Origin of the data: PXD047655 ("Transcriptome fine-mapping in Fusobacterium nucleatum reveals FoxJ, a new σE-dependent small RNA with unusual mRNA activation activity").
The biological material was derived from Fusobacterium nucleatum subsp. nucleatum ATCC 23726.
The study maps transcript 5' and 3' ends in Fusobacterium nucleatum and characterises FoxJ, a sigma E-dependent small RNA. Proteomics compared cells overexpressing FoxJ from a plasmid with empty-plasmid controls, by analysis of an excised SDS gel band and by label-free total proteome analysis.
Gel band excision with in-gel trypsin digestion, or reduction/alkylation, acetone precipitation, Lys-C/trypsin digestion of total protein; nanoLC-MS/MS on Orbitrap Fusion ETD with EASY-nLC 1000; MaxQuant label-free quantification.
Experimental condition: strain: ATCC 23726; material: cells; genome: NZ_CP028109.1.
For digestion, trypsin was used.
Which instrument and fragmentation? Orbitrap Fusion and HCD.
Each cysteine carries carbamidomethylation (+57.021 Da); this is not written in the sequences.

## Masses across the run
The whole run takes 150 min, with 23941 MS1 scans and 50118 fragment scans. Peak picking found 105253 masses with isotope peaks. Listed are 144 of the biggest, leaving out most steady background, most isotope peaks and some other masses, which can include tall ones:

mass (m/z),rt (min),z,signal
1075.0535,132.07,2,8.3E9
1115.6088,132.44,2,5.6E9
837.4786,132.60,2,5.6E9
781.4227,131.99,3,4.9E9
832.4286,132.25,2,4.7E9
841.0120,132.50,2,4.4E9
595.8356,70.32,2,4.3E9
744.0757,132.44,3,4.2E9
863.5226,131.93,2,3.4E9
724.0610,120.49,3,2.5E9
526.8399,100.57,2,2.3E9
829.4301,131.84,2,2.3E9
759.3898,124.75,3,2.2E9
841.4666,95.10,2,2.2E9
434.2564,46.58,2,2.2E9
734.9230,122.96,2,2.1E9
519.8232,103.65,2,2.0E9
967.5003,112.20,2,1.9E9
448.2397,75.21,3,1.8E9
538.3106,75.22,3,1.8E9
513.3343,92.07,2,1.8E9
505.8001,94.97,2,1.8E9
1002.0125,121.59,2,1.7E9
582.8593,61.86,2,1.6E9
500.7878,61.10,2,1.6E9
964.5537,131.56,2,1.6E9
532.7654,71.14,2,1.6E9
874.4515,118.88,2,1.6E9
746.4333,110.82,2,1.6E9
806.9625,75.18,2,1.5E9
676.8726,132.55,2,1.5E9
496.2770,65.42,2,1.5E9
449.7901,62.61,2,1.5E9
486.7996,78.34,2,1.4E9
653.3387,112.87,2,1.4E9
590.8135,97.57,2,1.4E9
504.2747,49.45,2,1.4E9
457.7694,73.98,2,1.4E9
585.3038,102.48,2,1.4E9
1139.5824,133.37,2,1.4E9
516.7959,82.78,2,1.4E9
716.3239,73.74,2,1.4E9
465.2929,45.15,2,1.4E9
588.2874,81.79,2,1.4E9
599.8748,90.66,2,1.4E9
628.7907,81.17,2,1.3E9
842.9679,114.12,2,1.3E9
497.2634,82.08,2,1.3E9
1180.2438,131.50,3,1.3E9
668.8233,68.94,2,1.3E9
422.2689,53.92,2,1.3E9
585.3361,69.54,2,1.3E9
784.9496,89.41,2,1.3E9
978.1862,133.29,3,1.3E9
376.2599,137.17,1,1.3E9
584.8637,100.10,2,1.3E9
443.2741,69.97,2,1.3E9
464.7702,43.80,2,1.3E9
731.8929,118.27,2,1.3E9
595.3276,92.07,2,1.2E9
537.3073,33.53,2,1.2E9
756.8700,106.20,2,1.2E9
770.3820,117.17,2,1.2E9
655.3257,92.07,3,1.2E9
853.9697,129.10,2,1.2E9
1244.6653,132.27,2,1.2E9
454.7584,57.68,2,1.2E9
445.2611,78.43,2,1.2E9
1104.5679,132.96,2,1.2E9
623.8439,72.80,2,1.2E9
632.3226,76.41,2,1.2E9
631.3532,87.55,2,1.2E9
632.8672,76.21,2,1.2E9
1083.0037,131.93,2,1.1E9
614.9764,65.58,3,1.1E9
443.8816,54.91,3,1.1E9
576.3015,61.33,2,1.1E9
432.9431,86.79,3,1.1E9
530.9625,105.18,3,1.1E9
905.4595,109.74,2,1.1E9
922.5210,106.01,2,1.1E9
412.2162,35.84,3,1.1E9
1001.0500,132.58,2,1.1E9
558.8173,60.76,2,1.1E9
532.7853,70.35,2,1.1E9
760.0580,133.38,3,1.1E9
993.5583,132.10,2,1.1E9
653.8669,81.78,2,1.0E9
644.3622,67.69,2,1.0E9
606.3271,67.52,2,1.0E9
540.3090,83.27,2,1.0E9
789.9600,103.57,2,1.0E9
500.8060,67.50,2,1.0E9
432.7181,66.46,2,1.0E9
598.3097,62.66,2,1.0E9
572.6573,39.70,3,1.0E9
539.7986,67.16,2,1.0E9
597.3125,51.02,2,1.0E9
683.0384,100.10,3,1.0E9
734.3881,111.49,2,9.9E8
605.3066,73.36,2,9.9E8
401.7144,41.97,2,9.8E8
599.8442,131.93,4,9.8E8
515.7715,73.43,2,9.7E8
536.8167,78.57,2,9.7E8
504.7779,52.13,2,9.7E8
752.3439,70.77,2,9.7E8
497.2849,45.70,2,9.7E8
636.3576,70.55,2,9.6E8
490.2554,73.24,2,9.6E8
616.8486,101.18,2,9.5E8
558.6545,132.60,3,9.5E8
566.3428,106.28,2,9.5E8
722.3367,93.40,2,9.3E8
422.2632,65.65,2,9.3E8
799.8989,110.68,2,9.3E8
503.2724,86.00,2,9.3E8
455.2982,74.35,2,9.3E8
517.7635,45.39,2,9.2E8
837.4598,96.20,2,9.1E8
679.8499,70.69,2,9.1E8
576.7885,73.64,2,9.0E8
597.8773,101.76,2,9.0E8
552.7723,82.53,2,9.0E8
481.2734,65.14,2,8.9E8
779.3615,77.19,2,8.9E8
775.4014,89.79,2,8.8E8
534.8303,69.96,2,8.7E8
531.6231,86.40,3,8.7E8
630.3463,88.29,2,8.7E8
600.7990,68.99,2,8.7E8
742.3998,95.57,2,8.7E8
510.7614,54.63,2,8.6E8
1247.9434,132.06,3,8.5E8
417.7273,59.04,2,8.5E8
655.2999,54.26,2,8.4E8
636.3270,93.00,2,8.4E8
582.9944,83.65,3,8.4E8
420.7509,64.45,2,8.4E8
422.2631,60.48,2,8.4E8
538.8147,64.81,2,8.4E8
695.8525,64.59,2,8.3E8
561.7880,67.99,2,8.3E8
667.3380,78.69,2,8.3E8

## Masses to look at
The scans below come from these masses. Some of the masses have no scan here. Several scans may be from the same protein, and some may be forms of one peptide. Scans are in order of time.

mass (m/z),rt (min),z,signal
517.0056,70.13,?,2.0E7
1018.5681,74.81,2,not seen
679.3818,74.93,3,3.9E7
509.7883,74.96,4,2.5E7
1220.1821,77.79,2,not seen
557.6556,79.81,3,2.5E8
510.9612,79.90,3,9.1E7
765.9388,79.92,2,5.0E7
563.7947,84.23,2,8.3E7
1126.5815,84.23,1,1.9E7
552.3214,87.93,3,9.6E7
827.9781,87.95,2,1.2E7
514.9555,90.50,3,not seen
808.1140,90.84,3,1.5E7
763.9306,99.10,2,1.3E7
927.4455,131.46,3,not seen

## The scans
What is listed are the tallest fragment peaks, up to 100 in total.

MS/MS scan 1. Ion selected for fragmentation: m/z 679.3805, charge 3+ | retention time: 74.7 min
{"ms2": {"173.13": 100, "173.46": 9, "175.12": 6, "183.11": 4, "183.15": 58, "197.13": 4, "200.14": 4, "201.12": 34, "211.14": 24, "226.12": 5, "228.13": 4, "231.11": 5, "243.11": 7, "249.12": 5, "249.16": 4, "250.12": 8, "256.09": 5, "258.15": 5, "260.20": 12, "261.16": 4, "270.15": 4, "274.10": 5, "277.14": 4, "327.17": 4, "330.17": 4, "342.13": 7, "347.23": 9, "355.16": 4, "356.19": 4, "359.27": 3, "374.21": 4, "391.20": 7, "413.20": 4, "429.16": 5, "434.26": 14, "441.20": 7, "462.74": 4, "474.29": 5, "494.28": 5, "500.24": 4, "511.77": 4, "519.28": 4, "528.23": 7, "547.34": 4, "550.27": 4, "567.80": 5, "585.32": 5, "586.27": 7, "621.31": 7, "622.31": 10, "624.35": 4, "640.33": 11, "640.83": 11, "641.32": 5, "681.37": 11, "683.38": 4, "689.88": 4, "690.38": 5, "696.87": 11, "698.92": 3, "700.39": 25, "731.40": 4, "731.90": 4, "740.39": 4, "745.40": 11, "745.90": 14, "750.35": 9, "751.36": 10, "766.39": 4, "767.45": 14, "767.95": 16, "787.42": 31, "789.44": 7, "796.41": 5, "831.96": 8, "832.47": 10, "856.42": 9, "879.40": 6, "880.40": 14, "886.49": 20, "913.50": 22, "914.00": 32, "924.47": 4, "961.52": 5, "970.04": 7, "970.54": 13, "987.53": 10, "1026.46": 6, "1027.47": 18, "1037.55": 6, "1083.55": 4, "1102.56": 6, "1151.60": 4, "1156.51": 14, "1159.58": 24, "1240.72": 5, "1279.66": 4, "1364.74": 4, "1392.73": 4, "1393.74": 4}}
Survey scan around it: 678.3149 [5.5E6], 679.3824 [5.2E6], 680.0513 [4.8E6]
Explained peaks:
260.20: y2
347.23: y3
434.26: y4
547.34: y5
789.44: y7
1240.72: y11
698.92: y12++
767.45: y13++
831.96: y14++
913.50: y15++
970.04: y16++
211.14: b2
374.21: b3
796.41: b6
567.80: b9++
624.35: b10++
681.37: b11++
745.40: b12++
961.52: y16-NH3++
356.19: b3-H2O
183.15: a2
519.28: HRPQ internal
586.27: YEHR internal
745.90: b12++ isotope
767.95: y13++ isotope
832.47: y14++ isotope
914.00: y15++ isotope
970.54: y16++ isotope
Suggested sequence: PLYEHRPQLINQISSIK [98%]
Protein: phosphoribosylglycinamide formyltransferase 1 (purN, D5RFG8)

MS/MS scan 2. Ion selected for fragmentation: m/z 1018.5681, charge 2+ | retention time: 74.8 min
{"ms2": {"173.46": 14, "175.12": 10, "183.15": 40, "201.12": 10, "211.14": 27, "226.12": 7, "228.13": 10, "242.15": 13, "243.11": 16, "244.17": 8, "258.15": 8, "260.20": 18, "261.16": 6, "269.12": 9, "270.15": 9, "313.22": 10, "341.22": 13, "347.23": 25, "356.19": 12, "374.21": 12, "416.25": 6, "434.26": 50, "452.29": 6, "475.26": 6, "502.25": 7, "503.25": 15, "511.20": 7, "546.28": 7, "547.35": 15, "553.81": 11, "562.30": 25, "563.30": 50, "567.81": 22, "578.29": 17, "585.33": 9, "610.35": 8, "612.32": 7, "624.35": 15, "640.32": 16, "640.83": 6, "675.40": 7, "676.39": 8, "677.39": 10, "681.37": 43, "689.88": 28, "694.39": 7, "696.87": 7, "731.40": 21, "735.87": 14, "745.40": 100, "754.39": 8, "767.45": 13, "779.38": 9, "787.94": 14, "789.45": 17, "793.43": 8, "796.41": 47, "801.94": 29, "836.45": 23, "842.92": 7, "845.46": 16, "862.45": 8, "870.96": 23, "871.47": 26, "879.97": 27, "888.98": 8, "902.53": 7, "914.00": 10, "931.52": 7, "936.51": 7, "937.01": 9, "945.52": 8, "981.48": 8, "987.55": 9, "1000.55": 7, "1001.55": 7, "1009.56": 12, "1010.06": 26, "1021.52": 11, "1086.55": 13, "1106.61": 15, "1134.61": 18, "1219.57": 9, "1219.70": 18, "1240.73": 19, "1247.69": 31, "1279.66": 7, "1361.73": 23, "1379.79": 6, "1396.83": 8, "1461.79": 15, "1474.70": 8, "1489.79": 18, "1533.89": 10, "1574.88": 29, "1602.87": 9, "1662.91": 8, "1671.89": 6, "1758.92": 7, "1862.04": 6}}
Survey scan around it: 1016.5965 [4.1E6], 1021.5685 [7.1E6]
Same neutral mass as scan 1, at another charge and at about the same time. Shared peaks include scan 1's b12++, y2, y3, y4, y5, y7, y11 and y13++.
Explained peaks:
260.20: y2
347.23: y3
434.26: y4
547.35: y5
675.40: y6
789.45: y7
902.53: y8
1240.73: y11
1396.83: y12
1533.89: y13
767.45: y13++
211.14: b2
374.21: b3
503.25: b4
796.41: b6
1021.52: b8
1134.61: b9
567.81: b9++
1247.69: b10
624.35: b10++
1361.73: b11
681.37: b11++
1489.79: b12
745.40: b12++
1602.87: b13
801.94: b13++
845.46: b14++
888.98: b15++
945.52: b16++
416.25: y4-H2O
356.19: b3-H2O
779.38: b6-NH3
793.43: b13-NH3++
1671.89: b14-H2O
836.45: b14-H2O++
1758.92: b15-H2O
879.97: b15-H2O++
936.51: b16-H2O++
183.15: a2
475.26: a4
1106.61: a9
1219.70: a10
1461.79: a12
1574.88: a13
1009.56: p-H2O++
1010.06: p-NH3++
201.12: IS internal
226.12: PQ internal
228.13: IN internal
242.15: QL internal
243.11: NQ internal
341.22: LIN internal
452.29: PQLI internal
694.39: PQLINQ internal
937.01: b16-H2O++ isotope
Suggested sequence: PLYEHRPQLINQISSIK [99%]
Protein: phosphoribosylglycinamide formyltransferase 1 (purN, D5RFG8)

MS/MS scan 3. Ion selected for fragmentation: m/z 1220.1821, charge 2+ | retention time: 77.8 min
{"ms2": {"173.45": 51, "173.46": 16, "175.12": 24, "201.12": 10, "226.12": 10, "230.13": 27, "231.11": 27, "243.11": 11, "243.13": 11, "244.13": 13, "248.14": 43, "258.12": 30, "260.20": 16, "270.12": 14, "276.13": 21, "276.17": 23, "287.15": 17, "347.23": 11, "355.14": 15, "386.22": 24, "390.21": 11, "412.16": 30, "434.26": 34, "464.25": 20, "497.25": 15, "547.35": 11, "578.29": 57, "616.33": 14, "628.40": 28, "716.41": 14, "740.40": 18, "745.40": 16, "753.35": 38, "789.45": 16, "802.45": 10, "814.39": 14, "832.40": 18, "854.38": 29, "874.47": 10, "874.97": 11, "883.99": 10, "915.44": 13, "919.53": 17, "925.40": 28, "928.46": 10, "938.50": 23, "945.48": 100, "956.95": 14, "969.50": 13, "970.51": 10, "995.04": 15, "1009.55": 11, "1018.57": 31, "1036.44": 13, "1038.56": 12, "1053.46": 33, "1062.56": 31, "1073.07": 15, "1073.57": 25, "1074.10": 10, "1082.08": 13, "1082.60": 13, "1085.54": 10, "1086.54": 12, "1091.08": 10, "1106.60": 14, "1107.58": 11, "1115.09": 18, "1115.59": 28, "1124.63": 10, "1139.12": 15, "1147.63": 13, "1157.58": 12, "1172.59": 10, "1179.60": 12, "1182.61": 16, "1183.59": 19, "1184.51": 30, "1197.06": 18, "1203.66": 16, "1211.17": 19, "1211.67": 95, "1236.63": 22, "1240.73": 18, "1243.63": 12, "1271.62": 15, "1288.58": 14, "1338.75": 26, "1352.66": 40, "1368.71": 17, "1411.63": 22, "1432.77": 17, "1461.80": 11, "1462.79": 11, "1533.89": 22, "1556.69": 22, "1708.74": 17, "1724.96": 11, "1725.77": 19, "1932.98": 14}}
Relative to scan 2, the neutral mass is about 403.23 Da heavier. Recurring here: scan 2's y2, y3, y4, y5, y7, y11 and y13.
Explained peaks:
260.20: y2
347.23: y3
434.26: y4
547.35: y5
789.45: y7
1240.73: y11
1533.89: y13
1018.57: y17++
276.13: b2
1009.55: y17-H2O++
1074.10: y18-NH3++
258.12: b2-H2O
386.22: b3-H2O
1182.61: b9-NH3
874.47: b14-NH3++
938.50: b15-NH3++
995.04: b16-NH3++
1038.56: b17-NH3++
1082.08: b18-NH3++
248.14: a2
1211.17: p-H2O++
1211.67: p-NH3++
Suggested sequence: QFKPLYEHRPQLINQISSIK [90%]
Protein: phosphoribosylglycinamide formyltransferase 1 (purN, D5RFG8)

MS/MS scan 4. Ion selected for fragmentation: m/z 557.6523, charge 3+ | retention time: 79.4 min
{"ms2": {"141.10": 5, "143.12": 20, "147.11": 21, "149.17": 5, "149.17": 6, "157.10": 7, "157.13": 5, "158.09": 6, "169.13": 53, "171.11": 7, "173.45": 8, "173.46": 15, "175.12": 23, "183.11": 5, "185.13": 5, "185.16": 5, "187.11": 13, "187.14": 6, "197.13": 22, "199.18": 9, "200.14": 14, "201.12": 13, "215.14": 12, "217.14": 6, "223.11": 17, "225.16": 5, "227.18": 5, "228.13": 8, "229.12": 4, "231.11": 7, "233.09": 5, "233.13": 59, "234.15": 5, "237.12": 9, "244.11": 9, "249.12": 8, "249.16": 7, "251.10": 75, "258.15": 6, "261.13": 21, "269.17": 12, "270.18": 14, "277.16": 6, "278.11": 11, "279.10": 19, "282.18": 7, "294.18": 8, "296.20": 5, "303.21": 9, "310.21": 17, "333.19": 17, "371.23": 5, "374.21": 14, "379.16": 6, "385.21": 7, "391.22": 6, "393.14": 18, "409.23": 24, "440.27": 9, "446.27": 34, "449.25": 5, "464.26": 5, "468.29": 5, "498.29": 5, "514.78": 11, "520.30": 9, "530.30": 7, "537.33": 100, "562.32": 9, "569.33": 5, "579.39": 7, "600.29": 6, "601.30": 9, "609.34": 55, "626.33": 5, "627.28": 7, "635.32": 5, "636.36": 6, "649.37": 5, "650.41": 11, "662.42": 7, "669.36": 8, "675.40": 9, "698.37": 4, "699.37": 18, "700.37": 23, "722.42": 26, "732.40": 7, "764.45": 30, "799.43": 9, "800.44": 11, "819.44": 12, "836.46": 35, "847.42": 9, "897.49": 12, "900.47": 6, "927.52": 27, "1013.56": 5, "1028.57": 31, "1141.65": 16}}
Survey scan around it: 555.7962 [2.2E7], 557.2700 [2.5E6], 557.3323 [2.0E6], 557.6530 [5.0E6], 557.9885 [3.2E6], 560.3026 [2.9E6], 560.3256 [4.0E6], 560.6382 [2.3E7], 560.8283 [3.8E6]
Explained peaks:
147.11: y1
303.21: y2
440.27: y3
537.33: y4
269.17: y4++
650.41: y5
764.45: y6
927.52: y7
464.26: y7++
1028.57: y8
514.78: y8++
1141.65: y9
649.37: y11++
261.13: b2
374.21: b3
530.30: b5
520.30: y4-NH3
562.32: y9-H2O++
197.13: b2-CH4SO
310.21: b3-CH4SO
579.39: b6-CH4SO
233.13: a2
270.18: IGV internal
371.23: GVLT internal
379.16: TYN internal
391.22: PHR internal
Suggested sequence: M[+15.9949]LIGVLTYNIPHRK [99%]
Protein: phosphoribosylglycinamide formyltransferase 1 (purN, D5RFG8)

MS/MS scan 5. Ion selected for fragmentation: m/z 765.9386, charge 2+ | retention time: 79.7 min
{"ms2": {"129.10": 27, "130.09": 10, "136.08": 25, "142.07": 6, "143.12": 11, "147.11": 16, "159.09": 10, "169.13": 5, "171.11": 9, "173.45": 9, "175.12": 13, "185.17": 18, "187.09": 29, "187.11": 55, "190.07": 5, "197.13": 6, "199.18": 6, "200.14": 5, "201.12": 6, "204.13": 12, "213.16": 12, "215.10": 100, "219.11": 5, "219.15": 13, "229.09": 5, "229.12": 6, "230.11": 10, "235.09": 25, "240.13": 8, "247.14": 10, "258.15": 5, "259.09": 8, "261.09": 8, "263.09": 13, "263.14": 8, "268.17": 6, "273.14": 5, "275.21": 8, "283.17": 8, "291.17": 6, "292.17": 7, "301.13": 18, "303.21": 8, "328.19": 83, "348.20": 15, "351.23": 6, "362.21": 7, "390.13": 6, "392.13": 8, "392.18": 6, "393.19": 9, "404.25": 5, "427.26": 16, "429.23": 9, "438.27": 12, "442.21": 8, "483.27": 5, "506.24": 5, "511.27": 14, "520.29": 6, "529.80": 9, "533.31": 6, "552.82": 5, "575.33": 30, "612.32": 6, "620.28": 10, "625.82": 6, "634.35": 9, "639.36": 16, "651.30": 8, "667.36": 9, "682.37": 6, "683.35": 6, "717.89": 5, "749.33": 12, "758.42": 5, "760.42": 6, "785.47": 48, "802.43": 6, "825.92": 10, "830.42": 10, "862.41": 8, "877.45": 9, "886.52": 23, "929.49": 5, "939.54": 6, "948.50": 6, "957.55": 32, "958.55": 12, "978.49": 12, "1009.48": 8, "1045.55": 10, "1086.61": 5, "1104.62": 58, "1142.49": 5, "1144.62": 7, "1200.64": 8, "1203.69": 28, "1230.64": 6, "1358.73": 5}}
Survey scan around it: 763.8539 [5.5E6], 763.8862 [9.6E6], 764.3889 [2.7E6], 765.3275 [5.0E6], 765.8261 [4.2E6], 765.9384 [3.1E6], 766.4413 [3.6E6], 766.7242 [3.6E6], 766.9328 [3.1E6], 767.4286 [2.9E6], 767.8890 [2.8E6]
Explained peaks:
147.11: y1
275.21: y2
438.27: y3
575.33: y4
785.47: y6
886.52: y7
957.55: y8
1104.62: y9
552.82: y9++
1203.69: y10
215.10: b2
328.19: b3
427.26: b4
129.10: y1-H2O
130.09: y1-NH3
939.54: y8-H2O
1086.61: y9-H2O
187.11: a2
185.17: VI-CO internal
213.16: VI internal
219.11: FA internal
219.15: VF-CO internal
247.14: VF internal
273.14: HY-CO internal
292.17: YK internal
301.13: HY internal
348.20: PLH internal
429.23: HYK internal
511.27: PLHY internal
639.36: PLHYK internal
136.08: imm(Y)
Suggested sequence: DVIVFATPLHYKK [99%]
Protein: phosphoribosylglycinamide formyltransferase 1 (purN, D5RFG8)
Further peaks fit a co-eluting peptide: MMEEFLENNNMK/2 at m/z 765.33, with b2 263.09, b3 392.13, y4 506.24, y5 620.28, y6 749.33, y7 862.41, y8 1009.48

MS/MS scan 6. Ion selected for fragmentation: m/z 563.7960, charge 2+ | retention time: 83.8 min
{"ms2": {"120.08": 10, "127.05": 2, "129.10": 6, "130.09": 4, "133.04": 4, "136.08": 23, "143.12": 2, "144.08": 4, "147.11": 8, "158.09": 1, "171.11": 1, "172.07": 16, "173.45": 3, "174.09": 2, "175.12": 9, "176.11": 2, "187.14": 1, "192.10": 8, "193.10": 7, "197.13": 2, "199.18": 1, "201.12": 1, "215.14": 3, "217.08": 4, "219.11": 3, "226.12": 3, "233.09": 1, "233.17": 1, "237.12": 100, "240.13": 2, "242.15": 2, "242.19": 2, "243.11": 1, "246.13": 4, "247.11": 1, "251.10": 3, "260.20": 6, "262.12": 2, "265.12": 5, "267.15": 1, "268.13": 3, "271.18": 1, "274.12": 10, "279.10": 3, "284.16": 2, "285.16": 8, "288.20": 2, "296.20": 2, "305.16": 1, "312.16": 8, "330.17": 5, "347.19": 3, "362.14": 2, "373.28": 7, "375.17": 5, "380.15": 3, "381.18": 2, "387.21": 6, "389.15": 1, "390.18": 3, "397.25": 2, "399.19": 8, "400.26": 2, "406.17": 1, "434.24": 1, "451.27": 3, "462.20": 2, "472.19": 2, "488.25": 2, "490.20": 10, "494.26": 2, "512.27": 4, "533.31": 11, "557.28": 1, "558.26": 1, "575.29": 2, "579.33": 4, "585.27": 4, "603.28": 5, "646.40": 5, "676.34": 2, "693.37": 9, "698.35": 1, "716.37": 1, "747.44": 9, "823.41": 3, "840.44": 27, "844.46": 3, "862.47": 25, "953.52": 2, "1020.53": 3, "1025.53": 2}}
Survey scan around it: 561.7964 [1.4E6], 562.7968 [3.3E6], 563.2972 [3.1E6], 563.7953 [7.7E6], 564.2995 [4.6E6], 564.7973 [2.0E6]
Explained peaks:
147.11: y1
260.20: y2
373.28: y3
533.31: y4
646.40: y5
747.44: y6
862.47: y7
1025.53: y8
265.12: b2
380.15: b3
129.10: y1-H2O
130.09: y1-NH3
242.19: y2-H2O
844.46: y7-H2O
247.11: b2-H2O
362.14: b3-H2O
237.12: a2
187.14: TL-CO internal
197.13: TL-H2O internal
215.14: TL internal
217.08: DT internal
246.13: LC-CO internal
251.10: YD-CO internal
274.12: LC internal
279.10: YD internal
312.16: DTL-H2O internal
330.17: DTL internal
375.17: TLC internal
387.21: LCL internal
488.25: TLCL internal
490.20: DTLC internal
133.04: imm(C(cam))
136.08: imm(Y)
Suggested sequence: TYDTLCLLK [99%]
Protein: phosphoribosylglycinamide formyltransferase 1 (purN, D5RFG8)
Further peaks fit a co-eluting peptide: NGIFNQYLR/2 at m/z 562.79, with b2 172.07, y1 175.12, b3 285.16, y2 288.20, y3 451.27, y4 579.33, y5 693.37, y6 840.44, y7 953.52

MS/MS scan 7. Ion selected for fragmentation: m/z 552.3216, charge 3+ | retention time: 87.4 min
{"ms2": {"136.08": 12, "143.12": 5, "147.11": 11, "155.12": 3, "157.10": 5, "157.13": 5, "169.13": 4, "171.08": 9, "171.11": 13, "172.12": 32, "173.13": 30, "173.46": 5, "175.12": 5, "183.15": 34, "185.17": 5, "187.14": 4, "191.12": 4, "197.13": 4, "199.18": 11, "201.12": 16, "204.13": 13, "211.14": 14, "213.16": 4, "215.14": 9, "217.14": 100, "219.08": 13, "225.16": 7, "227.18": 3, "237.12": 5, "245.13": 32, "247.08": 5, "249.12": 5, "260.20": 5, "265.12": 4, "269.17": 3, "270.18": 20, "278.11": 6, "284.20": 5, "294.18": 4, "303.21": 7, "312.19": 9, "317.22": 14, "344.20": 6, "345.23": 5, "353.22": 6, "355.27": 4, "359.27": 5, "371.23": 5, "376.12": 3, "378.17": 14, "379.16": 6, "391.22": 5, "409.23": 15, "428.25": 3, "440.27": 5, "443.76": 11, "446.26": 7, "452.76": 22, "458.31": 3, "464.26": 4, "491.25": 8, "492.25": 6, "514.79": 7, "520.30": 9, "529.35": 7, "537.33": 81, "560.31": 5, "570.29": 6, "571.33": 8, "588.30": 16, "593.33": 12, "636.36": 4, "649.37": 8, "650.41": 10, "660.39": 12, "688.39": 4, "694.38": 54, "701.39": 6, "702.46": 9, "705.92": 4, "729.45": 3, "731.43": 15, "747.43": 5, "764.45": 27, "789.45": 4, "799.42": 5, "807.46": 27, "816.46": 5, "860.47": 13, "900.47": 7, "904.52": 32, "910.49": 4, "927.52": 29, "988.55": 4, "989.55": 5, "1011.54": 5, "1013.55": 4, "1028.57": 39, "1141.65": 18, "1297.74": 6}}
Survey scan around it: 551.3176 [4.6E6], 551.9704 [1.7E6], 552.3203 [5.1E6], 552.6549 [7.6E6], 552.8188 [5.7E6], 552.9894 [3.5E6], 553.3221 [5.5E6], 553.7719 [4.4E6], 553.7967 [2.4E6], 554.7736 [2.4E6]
Compared with scan 4, this peptide measures about 15.99 Da lighter. The peaks in common include scan 4's y5, y6, y7, y7++, y8, y8++, y9 and y11++. Shifted by that mass: that scan's b2 to 245.13.
Explained peaks:
147.11: y1
303.21: y2
440.27: y3
537.33: y4
269.17: y4++
650.41: y5
764.45: y6
927.52: y7
464.26: y7++
1028.57: y8
514.79: y8++
1141.65: y9
571.33: y9++
1297.74: y11
649.37: y11++
705.92: y12++
245.13: b2
520.30: y4-NH3
747.43: y6-NH3
910.49: y7-NH3
1011.54: y8-NH3
217.14: a2
270.18: IGV internal
284.20: LIG internal
371.23: GVLT internal
379.16: TYN internal
391.22: PHR internal
492.25: LTYN internal
136.08: imm(Y)
Suggested sequence: MLIGVLTYNIPHRK [99%]
Protein: phosphoribosylglycinamide formyltransferase 1 (purN, D5RFG8)
Further peaks fit a co-eluting peptide: VTPLTFEIGK/2 at m/z 552.82, with b2 201.12, y2 204.13, y3 317.22, y4 446.26, y5 593.33, y6 694.38, y7 807.46, y8 904.52

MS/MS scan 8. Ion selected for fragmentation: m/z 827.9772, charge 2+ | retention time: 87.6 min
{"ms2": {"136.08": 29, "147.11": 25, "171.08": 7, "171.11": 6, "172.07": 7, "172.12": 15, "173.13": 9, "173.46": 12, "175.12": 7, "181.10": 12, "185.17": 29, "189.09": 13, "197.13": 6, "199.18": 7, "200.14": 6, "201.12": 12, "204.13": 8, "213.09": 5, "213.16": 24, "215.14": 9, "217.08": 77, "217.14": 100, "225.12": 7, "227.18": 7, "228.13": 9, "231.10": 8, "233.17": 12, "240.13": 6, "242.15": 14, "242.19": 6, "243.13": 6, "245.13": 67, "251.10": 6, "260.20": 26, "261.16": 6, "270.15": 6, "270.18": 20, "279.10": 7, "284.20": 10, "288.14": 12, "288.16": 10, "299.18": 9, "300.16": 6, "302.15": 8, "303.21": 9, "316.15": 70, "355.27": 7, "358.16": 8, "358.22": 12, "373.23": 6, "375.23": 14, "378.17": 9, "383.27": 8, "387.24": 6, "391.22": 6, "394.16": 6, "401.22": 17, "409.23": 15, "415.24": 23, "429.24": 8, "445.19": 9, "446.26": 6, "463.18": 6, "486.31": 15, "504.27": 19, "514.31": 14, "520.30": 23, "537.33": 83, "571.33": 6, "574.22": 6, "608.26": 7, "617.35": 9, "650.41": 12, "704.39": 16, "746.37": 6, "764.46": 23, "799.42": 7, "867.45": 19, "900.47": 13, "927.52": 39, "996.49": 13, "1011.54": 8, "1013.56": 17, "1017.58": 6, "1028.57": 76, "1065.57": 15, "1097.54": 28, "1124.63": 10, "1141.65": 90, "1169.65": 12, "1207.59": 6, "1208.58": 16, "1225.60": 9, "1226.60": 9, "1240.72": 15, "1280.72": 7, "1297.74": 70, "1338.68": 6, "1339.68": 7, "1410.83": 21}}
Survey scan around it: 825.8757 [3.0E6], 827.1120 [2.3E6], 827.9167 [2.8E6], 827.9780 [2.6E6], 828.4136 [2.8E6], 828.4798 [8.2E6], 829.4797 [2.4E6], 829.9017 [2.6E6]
The same neutral mass as scan 7, in a different charge state and at about the same time. Shared peaks include scan 7's y4, y5, y6, y7, y8, y9, y9++ and y11.
Explained peaks:
147.11: y1
303.21: y2
537.33: y4
650.41: y5
764.46: y6
927.52: y7
1028.57: y8
1141.65: y9
571.33: y9++
1240.72: y10
1297.74: y11
1410.83: y12
245.13: b2
358.22: b3
415.24: b4
514.31: b5
520.30: y4-NH3
1011.54: y8-NH3
1124.63: y9-NH3
1280.72: y11-NH3
217.14: a2
387.24: a4
486.31: a5
171.11: IG internal
185.17: VL-CO internal
197.13: LT-H2O internal
199.18: LI-CO internal
200.14: NI-CO internal
213.16: VL internal
215.14: LT internal
227.18: LI internal
228.13: NI internal
270.18: IGV internal
284.20: LIG internal
383.27: LIGV internal
391.22: PHR internal
136.08: imm(Y)
Suggested sequence: MLIGVLTYNIPHRK [99%]
Protein: phosphoribosylglycinamide formyltransferase 1 (purN, D5RFG8)
Further peaks fit a co-eluting peptide: TDVLQTEYSIEDIK/2 at m/z 827.42, with b2 217.08, y2 260.20, b3 316.15, y3 375.23, b4 429.24, y4 504.27, y5 617.35, y6 704.39, y7 867.45, y8 996.49, y9 1097.54, y10 1225.60, y11 1338.68

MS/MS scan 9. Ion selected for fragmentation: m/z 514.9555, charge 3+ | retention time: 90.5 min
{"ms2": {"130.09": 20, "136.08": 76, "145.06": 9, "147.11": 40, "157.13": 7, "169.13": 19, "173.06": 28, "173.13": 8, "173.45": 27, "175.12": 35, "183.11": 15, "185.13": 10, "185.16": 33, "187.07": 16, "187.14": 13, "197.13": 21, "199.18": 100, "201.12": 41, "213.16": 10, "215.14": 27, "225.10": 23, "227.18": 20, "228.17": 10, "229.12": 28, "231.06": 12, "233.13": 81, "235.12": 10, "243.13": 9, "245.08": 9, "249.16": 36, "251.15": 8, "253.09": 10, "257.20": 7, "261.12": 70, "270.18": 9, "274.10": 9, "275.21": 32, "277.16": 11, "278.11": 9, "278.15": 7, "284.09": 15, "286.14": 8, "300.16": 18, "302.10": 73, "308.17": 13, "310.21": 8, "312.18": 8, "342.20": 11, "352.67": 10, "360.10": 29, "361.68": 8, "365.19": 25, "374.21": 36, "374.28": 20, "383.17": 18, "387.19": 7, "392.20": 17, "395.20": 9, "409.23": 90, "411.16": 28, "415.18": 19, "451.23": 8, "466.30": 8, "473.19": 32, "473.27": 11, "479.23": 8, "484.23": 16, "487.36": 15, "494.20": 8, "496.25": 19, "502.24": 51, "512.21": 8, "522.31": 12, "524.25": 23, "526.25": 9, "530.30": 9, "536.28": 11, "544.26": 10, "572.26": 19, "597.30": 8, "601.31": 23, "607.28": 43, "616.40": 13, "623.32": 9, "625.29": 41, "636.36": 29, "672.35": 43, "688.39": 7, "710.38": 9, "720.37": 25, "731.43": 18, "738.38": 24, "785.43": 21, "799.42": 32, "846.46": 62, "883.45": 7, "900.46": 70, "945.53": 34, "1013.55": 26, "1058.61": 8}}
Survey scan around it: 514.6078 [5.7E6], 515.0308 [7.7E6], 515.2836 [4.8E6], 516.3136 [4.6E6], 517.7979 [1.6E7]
Relative to scan 4, the neutral mass is about 128.09 Da lighter. Shared peaks include that scan's b2, b3 and b5. Shifted by that mass: that scan's y2 to 175.12 (y1 here), y3 to 312.18 (y2 here), y4 to 409.23 (y3 here), y5 to 522.31 (y4 here), y6 to 636.36 (y5 here).
Explained peaks:
175.12: y1
312.18: y2
409.23: y3
522.31: y4
636.36: y5
799.42: y6
900.46: y7
1013.55: y8
261.12: b2
374.21: b3
530.30: b5
392.20: y3-NH3
883.45: y7-NH3
197.13: b2-CH4SO
310.21: b3-CH4SO
466.30: b5-CH4SO
233.13: a2
270.18: IGV internal
136.08: imm(Y)
Suggested sequence: M[+15.9949]LIGVLTYNIPHR [99%]
Protein: phosphoribosylglycinamide formyltransferase 1 (purN, D5RFG8)
Further peaks fit a co-eluting peptide: LLDGEIDIAVHSMK/3 at m/z 514.27, with y1 147.11, b2 227.18, y2 278.15, b3 342.20, y3 365.19, y4 502.24, y5 601.31, y6 672.35, y7 785.43

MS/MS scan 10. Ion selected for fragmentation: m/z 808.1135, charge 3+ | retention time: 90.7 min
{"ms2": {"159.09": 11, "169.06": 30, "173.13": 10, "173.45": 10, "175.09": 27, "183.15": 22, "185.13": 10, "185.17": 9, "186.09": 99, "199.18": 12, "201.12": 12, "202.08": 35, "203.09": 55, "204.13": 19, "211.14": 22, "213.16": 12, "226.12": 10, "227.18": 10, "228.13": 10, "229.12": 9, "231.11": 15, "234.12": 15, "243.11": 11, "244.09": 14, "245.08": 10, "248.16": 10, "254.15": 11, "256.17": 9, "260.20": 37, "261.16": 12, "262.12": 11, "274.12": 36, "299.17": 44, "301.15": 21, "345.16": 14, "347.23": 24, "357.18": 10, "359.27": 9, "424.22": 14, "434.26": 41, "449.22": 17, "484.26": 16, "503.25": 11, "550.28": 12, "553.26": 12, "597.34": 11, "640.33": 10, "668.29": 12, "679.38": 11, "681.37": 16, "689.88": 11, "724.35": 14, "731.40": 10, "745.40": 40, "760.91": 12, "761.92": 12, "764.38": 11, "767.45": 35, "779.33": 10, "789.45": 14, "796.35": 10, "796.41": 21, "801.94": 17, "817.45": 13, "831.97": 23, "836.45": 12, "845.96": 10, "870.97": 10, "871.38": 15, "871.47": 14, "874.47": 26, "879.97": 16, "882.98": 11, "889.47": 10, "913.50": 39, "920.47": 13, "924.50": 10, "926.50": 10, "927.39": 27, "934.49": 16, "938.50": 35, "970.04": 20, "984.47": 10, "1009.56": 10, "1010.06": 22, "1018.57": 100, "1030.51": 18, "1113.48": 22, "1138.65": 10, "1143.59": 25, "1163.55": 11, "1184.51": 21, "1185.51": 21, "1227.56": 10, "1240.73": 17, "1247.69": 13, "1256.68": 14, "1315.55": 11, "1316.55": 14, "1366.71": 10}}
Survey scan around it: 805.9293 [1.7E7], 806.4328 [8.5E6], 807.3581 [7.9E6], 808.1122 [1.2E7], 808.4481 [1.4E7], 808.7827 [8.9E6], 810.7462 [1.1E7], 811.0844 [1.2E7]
Against scan 3, the neutral mass is about 17.03 Da lighter. Shared peaks include that scan's y2, y3, y4, y7, y11 and y17++.
Explained peaks:
260.20: y2
347.23: y3
434.26: y4
789.45: y7
1240.73: y11
767.45: y13++
831.97: y14++
913.50: y15++
970.04: y16++
1018.57: y17++
679.38: y17+++
484.26: b4
597.34: b5
299.17: b5++
760.91: b12++
817.45: b13++
874.47: b14++
938.50: b15++
1009.56: y17-H2O++
1010.06: y17-NH3++
231.11: a2
503.25: PLYE internal
796.41: PLYEHR internal
Suggested sequence: [-17.0265]-QFKPLYEHRPQLINQISSIK [99%]
Protein: phosphoribosylglycinamide formyltransferase 1 (purN, D5RFG8)
Further peaks fit a co-eluting peptide: KGDVVETDSVLIVLK/2 at m/z 807.97, with b3 301.15, y3 359.27, b10 1030.51, b11 1143.59, b12 1256.68

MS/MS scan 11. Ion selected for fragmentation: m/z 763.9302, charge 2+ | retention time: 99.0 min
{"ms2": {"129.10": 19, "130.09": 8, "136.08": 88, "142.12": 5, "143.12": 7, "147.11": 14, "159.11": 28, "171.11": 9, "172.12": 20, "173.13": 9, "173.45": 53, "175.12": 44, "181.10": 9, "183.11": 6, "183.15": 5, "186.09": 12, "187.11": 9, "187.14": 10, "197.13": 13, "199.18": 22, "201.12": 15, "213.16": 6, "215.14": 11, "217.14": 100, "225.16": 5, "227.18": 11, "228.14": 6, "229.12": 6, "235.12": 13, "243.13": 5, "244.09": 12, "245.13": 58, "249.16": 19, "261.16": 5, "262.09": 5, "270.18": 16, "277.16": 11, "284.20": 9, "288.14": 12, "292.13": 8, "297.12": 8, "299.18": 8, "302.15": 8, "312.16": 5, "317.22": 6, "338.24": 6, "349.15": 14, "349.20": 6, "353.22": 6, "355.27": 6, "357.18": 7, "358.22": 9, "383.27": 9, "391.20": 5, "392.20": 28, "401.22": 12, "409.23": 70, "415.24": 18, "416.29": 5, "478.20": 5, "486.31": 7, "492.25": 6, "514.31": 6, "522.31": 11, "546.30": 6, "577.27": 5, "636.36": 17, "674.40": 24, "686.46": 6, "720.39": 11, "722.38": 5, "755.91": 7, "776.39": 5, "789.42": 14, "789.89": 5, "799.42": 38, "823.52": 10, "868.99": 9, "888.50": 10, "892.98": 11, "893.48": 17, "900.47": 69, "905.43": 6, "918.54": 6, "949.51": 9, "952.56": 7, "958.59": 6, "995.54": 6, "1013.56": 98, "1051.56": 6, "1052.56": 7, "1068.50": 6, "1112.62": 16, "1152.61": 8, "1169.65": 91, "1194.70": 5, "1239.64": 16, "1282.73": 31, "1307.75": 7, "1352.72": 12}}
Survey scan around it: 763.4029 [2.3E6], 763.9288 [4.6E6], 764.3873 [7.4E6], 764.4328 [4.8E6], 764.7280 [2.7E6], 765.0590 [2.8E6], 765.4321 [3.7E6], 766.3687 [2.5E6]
Against scan 9, the neutral mass is about 16.00 Da lighter. The peaks in common include that scan's y1, y3, y4, y5, y6, y7 and y8. Shifted by that mass: scan 9's b2 to 245.13, b3 to 358.22, b5 to 514.31.
Explained peaks:
175.12: y1
409.23: y3
522.31: y4
636.36: y5
799.42: y6
900.47: y7
1013.56: y8
1112.62: y9
1169.65: y10
1282.73: y11
245.13: b2
358.22: b3
415.24: b4
514.31: b5
392.20: y3-NH3
995.54: y8-H2O
1152.61: y10-NH3
217.14: a2
486.31: a5
143.12: IG-CO internal
171.11: IG internal
187.14: LT-CO internal
197.13: LT-H2O internal
199.18: LI-CO internal
213.16: VL internal
215.14: LT internal
227.18: LI internal
228.14: NI internal
235.12: PH internal
270.18: IGV internal
284.20: LIG internal
383.27: LIGV internal
391.20: YNI internal
492.25: LTYN internal
136.08: imm(Y)
Suggested sequence: MLIGVLTYNIPHR [99%]
Protein: phosphoribosylglycinamide formyltransferase 1 (purN, D5RFG8)
Further peaks fit a co-eluting peptide: SVYQGQYILSTYVDGSLNRK/3 at m/z 764.39, with y1 147.11, b2 187.11, y6 674.40, y7 789.42, y8 888.50, y9 1051.56, y11 1239.64, y12 1352.72

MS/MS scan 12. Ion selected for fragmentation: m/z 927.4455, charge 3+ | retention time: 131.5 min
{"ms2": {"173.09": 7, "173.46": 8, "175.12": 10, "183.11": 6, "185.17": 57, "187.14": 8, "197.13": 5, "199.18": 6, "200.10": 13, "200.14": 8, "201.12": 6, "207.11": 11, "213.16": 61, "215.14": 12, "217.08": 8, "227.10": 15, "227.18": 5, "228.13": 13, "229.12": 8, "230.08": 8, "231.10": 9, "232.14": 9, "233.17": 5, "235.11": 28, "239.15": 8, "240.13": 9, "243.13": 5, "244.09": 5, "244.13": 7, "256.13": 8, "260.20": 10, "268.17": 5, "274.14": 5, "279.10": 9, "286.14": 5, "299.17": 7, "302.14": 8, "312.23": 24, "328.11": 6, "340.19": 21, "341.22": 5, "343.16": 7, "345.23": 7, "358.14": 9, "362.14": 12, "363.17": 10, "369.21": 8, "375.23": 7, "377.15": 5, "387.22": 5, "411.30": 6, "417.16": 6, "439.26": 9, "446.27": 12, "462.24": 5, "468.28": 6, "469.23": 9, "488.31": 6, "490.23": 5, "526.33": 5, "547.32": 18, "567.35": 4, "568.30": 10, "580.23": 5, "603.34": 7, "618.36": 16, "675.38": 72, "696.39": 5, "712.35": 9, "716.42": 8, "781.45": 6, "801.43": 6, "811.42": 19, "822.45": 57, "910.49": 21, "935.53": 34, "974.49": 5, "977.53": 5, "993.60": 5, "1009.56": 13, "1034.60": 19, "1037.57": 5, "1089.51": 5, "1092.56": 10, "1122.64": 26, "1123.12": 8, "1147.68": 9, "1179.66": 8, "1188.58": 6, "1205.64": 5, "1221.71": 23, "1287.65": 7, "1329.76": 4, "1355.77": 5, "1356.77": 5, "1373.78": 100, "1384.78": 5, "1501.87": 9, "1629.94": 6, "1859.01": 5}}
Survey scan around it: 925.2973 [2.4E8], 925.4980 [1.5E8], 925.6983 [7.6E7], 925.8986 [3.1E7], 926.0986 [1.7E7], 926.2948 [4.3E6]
Explained peaks:
260.20: y2
375.23: y3
488.31: y4
603.34: y5
716.42: y6
977.53: y8
1092.56: y9
1205.64: y10
235.11: a2
Suggested sequence: DFCNNLDYKYELIDNFLDIDLK [90%]
Protein: phosphoribosylglycinamide formyltransferase 1 (purN, D5RFG8)

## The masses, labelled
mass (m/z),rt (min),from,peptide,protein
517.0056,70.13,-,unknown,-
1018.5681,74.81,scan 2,PLYEHRPQLINQISSIK,purN
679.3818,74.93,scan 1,PLYEHRPQLINQISSIK,purN
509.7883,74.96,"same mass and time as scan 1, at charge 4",PLYEHRPQLINQISSIK,purN
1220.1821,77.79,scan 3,QFKPLYEHRPQLINQISSIK,purN
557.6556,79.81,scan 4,M[+15.9949]LIGVLTYNIPHRK,purN
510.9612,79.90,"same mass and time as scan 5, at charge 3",DVIVFATPLHYKK,purN
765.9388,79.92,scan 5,DVIVFATPLHYKK,purN
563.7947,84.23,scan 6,TYDTLCLLK,purN
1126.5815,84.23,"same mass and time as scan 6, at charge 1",TYDTLCLLK,purN
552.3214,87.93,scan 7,MLIGVLTYNIPHRK,purN
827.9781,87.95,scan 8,MLIGVLTYNIPHRK,purN
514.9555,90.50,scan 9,M[+15.9949]LIGVLTYNIPHR,purN
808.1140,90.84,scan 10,[-17.0265]-QFKPLYEHRPQLINQISSIK,purN
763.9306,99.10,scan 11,MLIGVLTYNIPHR,purN
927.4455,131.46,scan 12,DFCNNLDYKYELIDNFLDIDLK,purN

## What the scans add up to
- Scans 1, 2, 3, 4, 5, 6, 7, 8, 9, 10, 11 and 12: 7 peptides of phosphoribosylglycinamide formyltransferase 1 (purN, D5RFG8). These scans cover residues 1-23 and 29-83 of its 220 residues.